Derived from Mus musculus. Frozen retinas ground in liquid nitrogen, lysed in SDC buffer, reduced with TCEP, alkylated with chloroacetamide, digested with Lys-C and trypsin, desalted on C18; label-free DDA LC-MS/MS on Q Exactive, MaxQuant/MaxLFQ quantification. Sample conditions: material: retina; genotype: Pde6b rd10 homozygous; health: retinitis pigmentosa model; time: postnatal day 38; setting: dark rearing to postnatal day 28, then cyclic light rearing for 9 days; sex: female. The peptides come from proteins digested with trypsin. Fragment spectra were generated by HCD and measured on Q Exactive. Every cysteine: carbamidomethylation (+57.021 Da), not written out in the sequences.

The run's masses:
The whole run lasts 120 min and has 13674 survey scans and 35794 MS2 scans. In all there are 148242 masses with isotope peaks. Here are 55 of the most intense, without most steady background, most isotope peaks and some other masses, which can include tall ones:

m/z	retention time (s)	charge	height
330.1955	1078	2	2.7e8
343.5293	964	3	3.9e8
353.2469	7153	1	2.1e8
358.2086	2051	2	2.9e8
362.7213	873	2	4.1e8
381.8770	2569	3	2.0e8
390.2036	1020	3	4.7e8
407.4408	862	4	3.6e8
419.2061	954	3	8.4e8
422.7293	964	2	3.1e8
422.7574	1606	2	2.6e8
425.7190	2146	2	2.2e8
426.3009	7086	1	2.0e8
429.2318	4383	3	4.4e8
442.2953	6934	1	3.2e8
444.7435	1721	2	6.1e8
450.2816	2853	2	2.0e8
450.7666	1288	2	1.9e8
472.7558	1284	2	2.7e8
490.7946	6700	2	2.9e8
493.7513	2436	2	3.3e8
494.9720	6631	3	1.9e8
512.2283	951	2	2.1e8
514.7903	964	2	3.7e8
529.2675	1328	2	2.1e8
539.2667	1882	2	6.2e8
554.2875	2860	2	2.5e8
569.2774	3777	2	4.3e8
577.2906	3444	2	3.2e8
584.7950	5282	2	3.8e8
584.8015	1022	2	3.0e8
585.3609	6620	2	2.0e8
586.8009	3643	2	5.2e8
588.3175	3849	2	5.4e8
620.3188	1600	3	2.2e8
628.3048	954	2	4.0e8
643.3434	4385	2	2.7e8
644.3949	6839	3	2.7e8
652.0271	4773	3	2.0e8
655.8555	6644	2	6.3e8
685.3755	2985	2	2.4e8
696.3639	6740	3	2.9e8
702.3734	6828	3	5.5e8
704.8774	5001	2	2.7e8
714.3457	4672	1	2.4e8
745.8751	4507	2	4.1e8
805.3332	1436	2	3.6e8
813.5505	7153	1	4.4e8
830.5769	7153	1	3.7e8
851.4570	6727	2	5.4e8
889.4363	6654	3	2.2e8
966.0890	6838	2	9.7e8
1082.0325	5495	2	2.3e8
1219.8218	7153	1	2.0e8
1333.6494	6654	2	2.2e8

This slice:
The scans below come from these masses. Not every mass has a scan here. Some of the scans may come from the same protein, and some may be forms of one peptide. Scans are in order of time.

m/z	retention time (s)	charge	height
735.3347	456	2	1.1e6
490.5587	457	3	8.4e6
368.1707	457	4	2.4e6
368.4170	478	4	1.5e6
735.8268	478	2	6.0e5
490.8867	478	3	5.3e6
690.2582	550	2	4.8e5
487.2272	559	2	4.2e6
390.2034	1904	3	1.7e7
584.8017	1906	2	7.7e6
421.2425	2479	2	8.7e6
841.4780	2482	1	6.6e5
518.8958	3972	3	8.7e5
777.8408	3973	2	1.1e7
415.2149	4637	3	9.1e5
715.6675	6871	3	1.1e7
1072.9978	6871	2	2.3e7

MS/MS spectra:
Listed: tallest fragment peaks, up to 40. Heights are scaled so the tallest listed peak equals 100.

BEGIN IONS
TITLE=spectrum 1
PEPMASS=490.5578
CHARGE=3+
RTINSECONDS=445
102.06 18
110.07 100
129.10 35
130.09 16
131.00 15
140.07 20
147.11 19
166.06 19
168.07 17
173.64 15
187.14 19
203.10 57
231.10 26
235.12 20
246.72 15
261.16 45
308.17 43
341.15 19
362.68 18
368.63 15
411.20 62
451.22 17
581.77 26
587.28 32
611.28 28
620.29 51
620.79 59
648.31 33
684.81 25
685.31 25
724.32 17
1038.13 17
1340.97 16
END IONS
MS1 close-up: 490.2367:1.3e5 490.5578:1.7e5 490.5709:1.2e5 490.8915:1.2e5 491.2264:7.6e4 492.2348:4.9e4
Fragment matches:
| m/z | ion |
|---|---|
| 147.11 | y1 +K |
| 261.16 | y3 +GG |
| 362.68 | y7^2+ |
| 620.29 | y11^2+ |
| 684.81 | y12^2+ +E |
| 231.10 | b2 +TE |
| 129.10 | y1-H2O |
| 130.09 | y1-NH3 |
| 611.28 | y11-H2O^2+ |
| 203.10 | a2 |
| 102.06 | E immonium |
| 110.07 | H immonium |
| 620.79 | y11^2+ isotope |
| 685.31 | y12^2+ isotope |
Candidate sequences:
1. TEEERTPNHDGGK (confidence 0.90)
Source protein: Neural cell adhesion molecule 1 (Ncam1, P13595)

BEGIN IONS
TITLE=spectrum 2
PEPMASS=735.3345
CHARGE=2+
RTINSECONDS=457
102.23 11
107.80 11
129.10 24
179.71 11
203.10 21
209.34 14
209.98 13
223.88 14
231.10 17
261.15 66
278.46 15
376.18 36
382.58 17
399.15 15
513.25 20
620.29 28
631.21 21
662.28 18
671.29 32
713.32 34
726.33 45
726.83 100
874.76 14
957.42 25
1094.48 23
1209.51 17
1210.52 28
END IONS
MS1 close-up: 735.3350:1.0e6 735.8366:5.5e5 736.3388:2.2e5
The same neutral mass as scan 1, in a different charge state and at about the same time. Recurring here: scan 1's b2, y3 and y11^2+.
Fragment matches:
| m/z | ion |
|---|---|
| 261.15 | y3 +GGK |
| 376.18 | y4 +D |
| 513.25 | y5 +H |
| 620.29 | y11^2+ |
| 231.10 | b2 +TE |
| 957.42 | b8 |
| 1094.48 | b9 +H |
| 1209.51 | b10 +D |
| 662.28 | b12^2+ +GG |
| 129.10 | y1-H2O |
| 203.10 | a2 |
| 726.33 | parent-H2O^2+ |
| 726.83 | parent-NH3^2+ |
Candidate sequences:
1. TEEERTPNHDGGK (confidence 0.90)
Source protein: Neural cell adhesion molecule 1 (Ncam1, P13595)

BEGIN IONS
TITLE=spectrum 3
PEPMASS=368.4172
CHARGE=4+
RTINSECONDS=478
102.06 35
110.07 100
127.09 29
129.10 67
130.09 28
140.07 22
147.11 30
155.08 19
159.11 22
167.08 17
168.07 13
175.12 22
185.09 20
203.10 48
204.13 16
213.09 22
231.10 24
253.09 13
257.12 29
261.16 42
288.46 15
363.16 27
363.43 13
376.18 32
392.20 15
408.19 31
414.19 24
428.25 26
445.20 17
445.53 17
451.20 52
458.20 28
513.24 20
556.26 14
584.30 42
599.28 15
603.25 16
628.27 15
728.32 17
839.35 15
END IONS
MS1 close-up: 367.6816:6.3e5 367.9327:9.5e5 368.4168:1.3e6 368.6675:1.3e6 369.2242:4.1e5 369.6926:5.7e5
Against scan 2, the neutral mass is about 0.99 Da heavier. The peaks in common include that scan's b2, y3, y4 and y5.
Fragment matches:
| m/z | ion |
|---|---|
| 147.11 | y1 +K |
| 204.13 | y2 +G |
| 261.16 | y3 +G |
| 376.18 | y4 +D |
| 513.24 | y5 +H |
| 257.12 | y5^2+ |
| 628.27 | y6 +N[+0.9840] |
| 363.16 | y7^2+ +P |
| 556.26 | y10^2+ +ERT |
| 414.19 | y11^3+ +E |
| 231.10 | b2 +TE |
| 129.10 | y1-H2O |
| 130.09 | y1-NH3 |
| 213.09 | b2-H2O |
| 728.32 | b6-H2O |
| 203.10 | a2 |
| 253.09 | int. N[+0.9840]H |
| 102.06 | E immonium |
| 110.07 | H immonium |
Candidate sequences:
1. TEEERTPN[+0.9840]HDGGK (confidence 0.99)
Source protein: Neural cell adhesion molecule 1 (Ncam1, P13595)

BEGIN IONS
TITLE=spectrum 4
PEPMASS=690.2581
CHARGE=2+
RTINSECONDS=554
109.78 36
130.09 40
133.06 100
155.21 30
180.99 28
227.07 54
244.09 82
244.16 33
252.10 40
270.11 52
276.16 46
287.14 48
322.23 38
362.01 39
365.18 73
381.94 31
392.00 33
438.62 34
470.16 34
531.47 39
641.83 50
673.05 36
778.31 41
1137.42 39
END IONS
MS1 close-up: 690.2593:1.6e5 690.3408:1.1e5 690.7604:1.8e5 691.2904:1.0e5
Fragment matches:
| m/z | ion |
|---|---|
| 276.16 | y2 +EK |
| 778.31 | y6 |
| 244.09 | b2 +DQ |
| 130.09 | y1-NH3 |
| 227.07 | b2-NH3 |
| 470.16 | b4-NH3 |
Candidate sequences:
1. DQDQDEDEEEK (confidence 0.90)
Source protein: General transcription factor IIF subunit 1 (Gtf2f1, Q3THK3)

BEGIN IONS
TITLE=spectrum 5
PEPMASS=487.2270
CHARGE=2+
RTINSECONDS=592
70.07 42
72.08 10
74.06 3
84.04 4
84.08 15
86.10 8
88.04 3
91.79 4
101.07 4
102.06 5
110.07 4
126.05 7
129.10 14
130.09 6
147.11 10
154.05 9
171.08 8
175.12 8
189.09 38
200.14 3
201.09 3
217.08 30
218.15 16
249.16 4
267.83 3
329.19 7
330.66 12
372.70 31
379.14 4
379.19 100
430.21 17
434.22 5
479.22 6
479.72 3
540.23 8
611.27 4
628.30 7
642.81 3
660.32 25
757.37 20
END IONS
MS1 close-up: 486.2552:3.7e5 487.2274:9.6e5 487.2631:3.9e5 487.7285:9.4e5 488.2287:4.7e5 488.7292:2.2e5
Fragment matches:
| m/z | ion |
|---|---|
| 147.11 | y1 +K |
| 218.15 | y2 +A |
| 434.22 | y4 +SE |
| 660.32 | y6 +PE |
| 330.66 | y6^2+ |
| 757.37 | y7 +P |
| 379.19 | y7^2+ |
| 217.08 | b2 +SE |
| 540.23 | b5 +PPE |
| 129.10 | y1-H2O |
| 130.09 | y1-NH3 |
| 200.14 | y2-H2O |
| 189.09 | a2 |
| 201.09 | int. EA |
| 611.27 | int. PPESEA |
| 70.07 | P immonium |
| 84.04 | E-H2O immonium |
| 84.08 | K-NH3 immonium |
| 102.06 | E immonium |
Candidate sequences:
1. SEPPESEAK (confidence 0.99)
Source protein: Neural cell adhesion molecule 1 (Ncam1, P13595)

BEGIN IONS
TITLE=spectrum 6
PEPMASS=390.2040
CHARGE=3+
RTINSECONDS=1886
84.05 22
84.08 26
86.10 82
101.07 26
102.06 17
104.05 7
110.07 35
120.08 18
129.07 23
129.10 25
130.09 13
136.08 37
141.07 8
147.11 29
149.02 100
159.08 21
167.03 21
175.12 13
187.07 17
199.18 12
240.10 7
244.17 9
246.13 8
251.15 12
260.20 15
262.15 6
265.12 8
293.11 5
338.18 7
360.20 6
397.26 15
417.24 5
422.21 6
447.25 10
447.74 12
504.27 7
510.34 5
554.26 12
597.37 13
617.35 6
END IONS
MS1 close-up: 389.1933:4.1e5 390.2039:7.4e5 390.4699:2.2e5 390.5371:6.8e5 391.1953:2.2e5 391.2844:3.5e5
Fragment matches:
| m/z | ion |
|---|---|
| 147.11 | y1 +K |
| 260.20 | y2 +L |
| 397.26 | y3 +H |
| 510.34 | y4 +I |
| 597.37 | y5 +S |
| 129.07 | b2 +AG |
| 129.10 | y1-H2O |
| 130.09 | y1-NH3 |
| 447.25 | y8-H2O^2+ |
| 447.74 | y8-NH3^2+ |
| 240.10 | b3-H2O |
| 101.07 | a2 |
| 338.18 | int. SIH |
| 84.05 | E-H2O immonium |
| 84.08 | K-NH3 immonium |
| 86.10 | L/I immonium |
| 102.06 | E immonium |
| 110.07 | H immonium |
Candidate sequences:
1. AGEQDASIHLK (confidence 0.99)
Source protein: Neural cell adhesion molecule 1 (Ncam1, P13595)

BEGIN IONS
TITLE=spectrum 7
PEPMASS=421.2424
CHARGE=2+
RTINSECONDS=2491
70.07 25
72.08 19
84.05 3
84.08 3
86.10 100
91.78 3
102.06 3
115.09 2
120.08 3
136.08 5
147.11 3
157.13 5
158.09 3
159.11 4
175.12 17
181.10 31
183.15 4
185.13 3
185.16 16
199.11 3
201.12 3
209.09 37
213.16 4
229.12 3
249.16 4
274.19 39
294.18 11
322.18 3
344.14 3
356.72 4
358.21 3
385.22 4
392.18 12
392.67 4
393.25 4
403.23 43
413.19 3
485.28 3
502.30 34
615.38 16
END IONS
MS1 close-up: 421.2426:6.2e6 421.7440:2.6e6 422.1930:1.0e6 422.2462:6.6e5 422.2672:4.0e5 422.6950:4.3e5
Fragment matches:
| m/z | ion |
|---|---|
| 175.12 | y1 +R |
| 274.19 | y2 +V |
| 403.23 | y3 +E |
| 502.30 | y4 +V |
| 615.38 | y5 +I |
| 356.72 | y6^2+ +P |
| 158.09 | y1-NH3 |
| 385.22 | y3-H2O |
| 209.09 | b2-H2O |
| 322.18 | b3-H2O |
| 102.06 | a1 |
| 199.11 | a2 |
| 185.16 | int. IV-CO |
| 201.12 | int. VE-CO |
| 213.16 | int. IV |
| 229.12 | int. VE |
| 70.07 | P immonium |
| 72.08 | V immonium |
| 84.05 | E-H2O immonium |
| 86.10 | L/I immonium |
Candidate sequences:
1. EPIVEVR (confidence 0.99)
Source protein: Neural cell adhesion molecule 1 (Ncam1, P13595)

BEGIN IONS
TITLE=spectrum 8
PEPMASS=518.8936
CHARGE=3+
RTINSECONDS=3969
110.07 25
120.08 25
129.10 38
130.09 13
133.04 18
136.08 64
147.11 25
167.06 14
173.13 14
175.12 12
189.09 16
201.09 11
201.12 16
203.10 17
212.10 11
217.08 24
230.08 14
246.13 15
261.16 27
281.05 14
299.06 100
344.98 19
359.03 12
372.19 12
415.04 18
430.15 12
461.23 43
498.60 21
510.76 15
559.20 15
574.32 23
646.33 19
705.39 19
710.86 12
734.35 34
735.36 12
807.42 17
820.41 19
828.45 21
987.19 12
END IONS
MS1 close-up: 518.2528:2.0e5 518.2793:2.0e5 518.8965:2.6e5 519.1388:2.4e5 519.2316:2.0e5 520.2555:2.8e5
Fragment matches:
| m/z | ion |
|---|---|
| 147.11 | y1 +K |
| 261.16 | y2 +N |
| 461.23 | y4 +AE |
| 574.32 | y5 +I |
| 734.35 | y6 +C |
| 230.08 | b2 +ND |
| 430.15 | b4 +EA |
| 559.20 | b5 +E |
| 129.10 | y1-H2O |
| 130.09 | y1-NH3 |
| 372.19 | y3-H2O |
| 133.04 | C(cam) immonium |
| 136.08 | Y immonium |
Candidate sequences:
1. NDEAEYVCIAENK (confidence 0.90)
Source protein: Neural cell adhesion molecule 1 (Ncam1, P13595)

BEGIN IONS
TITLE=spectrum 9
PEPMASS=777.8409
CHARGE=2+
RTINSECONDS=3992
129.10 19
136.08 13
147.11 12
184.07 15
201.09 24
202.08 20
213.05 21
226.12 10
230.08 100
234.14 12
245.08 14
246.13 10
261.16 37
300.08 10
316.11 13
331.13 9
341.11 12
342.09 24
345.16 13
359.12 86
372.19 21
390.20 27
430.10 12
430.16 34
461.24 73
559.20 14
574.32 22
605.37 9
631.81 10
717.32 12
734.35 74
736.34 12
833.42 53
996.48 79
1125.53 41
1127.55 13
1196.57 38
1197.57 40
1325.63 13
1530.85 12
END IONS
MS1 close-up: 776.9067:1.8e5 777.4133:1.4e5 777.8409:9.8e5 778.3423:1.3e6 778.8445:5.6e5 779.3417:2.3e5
The same neutral mass as scan 8, in a different charge state and at about the same time. Shared peaks include that scan's b2, b4, b5, y1, y2, y4, y5 and y6.
Fragment matches:
| m/z | ion |
|---|---|
| 147.11 | y1 +K |
| 261.16 | y2 +N |
| 390.20 | y3 +E |
| 461.24 | y4 +A |
| 574.32 | y5 +I |
| 734.35 | y6 +C |
| 833.42 | y7 +V |
| 996.48 | y8 +Y |
| 1125.53 | y9 +E |
| 1196.57 | y10 +A |
| 230.08 | b2 +ND |
| 359.12 | b3 +E |
| 430.16 | b4 +A |
| 559.20 | b5 +E |
| 129.10 | y1-H2O |
| 372.19 | y3-H2O |
| 717.32 | y6-NH3 |
| 213.05 | b2-NH3 |
| 341.11 | b3-H2O |
| 342.09 | b3-NH3 |
| 202.08 | a2 |
| 331.13 | a3 |
| 201.09 | int. EA |
| 245.08 | int. DE |
| 316.11 | int. DEA |
| 345.16 | int. CIA |
| 136.08 | Y immonium |
| 1197.57 | y10 isotope |
Candidate sequences:
1. NDEAEYVCIAENK (confidence 0.99)
Source protein: Neural cell adhesion molecule 1 (Ncam1, P13595)

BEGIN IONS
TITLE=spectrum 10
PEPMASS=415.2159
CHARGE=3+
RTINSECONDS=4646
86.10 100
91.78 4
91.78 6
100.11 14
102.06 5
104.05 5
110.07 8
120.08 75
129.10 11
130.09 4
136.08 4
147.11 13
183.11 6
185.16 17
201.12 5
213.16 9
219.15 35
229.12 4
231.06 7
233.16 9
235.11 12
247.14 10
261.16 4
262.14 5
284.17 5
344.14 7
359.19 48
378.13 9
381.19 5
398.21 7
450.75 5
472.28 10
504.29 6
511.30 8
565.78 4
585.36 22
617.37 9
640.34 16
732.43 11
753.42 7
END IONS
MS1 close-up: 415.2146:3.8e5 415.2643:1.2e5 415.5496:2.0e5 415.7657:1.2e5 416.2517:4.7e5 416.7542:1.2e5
Fragment matches:
| m/z | ion |
|---|---|
| 147.11 | y1 +K |
| 284.17 | y2 +H |
| 398.21 | y3 +N |
| 511.30 | y4 +L |
| 640.34 | y5 +E |
| 753.42 | y6 +L |
| 450.75 | y7^2+ +F |
| 565.78 | y9^2+ +DD |
| 229.12 | b2 +LD |
| 344.14 | b3 +D |
| 129.10 | y1-H2O |
| 130.09 | y1-NH3 |
| 381.19 | y3-NH3 |
| 201.12 | a2 |
| 231.06 | int. DD |
| 233.16 | int. FL-CO |
| 261.16 | int. FL |
| 378.13 | int. DDF |
| 86.10 | L/I immonium |
| 102.06 | E immonium |
| 110.07 | H immonium |
| 120.08 | F immonium |
Candidate sequences:
1. LDDFLELNHK (confidence 0.99)
Source protein: Ubiquitin-like domain-containing CTD phosphatase 1 (Ublcp1, Q8BGR9)

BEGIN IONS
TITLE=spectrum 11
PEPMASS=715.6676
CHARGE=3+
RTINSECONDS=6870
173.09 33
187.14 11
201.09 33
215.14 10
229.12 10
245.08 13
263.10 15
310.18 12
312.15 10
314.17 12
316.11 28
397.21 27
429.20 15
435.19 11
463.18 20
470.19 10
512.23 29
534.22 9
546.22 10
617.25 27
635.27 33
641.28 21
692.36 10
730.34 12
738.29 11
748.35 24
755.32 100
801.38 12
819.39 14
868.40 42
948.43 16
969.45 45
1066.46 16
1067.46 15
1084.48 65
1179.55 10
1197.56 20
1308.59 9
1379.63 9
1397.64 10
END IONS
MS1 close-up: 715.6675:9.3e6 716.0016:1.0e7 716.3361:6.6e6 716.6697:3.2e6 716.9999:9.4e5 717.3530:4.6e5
Fragment matches:
| m/z | ion |
|---|---|
| 310.18 | y2 +YK |
| 397.21 | y3 +S |
| 512.23 | y4 +D |
| 641.28 | y5 +E |
| 755.32 | y6 +N |
| 868.40 | y7 +L |
| 969.45 | y8 +T |
| 1084.48 | y9 +D |
| 1197.56 | y10 +L |
| 1397.64 | y12 +AE |
| 173.09 | b2 +TA |
| 435.19 | b4 +FD |
| 635.27 | b6 +EA |
| 748.35 | b7 +I |
| 819.39 | b8 +A |
| 948.43 | b9 +E |
| 738.29 | y6-NH3 |
| 1066.46 | y9-H2O |
| 1067.46 | y9-NH3 |
| 534.22 | y9-NH3^2+ |
| 1179.55 | y10-H2O |
| 1308.59 | y11-H2O |
| 1379.63 | y12-H2O |
| 546.22 | b5-H2O |
| 617.25 | b6-H2O |
| 730.34 | b7-H2O |
| 801.38 | b8-H2O |
| 187.14 | int. TL-CO |
| 201.09 | int. EA |
| 215.14 | int. TL |
| 229.12 | int. LD |
| 245.08 | int. DE |
| 263.10 | int. FD |
| 314.17 | int. EAI |
| 316.11 | int. DEA |
| 429.20 | int. DEAI |
| 463.18 | int. AFDE |
Candidate sequences:
1. TAFDEAIAELDTLNEDSYK (confidence 0.99)
Source protein: 14-3-3 protein theta (Ywhaq, P68254)

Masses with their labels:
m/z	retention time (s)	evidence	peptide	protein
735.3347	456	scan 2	TEEERTPNHDGGK	Ncam1
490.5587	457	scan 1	TEEERTPNHDGGK	Ncam1
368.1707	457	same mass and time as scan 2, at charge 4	TEEERTPNHDGGK	Ncam1
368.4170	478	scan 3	TEEERTPN[+0.9840]HDGGK	Ncam1
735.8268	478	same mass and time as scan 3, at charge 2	TEEERTPN[+0.9840]HDGGK	Ncam1
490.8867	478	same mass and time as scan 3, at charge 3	TEEERTPN[+0.9840]HDGGK	Ncam1
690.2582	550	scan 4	DQDQDEDEEEK	Gtf2f1
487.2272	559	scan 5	SEPPESEAK	Ncam1
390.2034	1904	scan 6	AGEQDASIHLK	Ncam1
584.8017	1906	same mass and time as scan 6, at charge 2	AGEQDASIHLK	Ncam1
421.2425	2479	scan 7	EPIVEVR	Ncam1
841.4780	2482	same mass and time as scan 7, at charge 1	EPIVEVR	Ncam1
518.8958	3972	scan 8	NDEAEYVCIAENK	Ncam1
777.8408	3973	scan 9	NDEAEYVCIAENK	Ncam1
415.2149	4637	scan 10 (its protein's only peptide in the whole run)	LDDFLELNHK	Ublcp1 (rests on one peptide)
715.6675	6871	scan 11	TAFDEAIAELDTLNEDSYK	Ywhaq
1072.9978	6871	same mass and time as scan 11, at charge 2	TAFDEAIAELDTLNEDSYK	Ywhaq

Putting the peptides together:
- Scans 1, 2, 3, 5, 6, 7, 8 and 9: 5 peptides of Neural cell adhesion molecule 1 (Ncam1, P13595). These scans cover residues 281-304, 776-795 and 1084-1092 of its 1115 residues.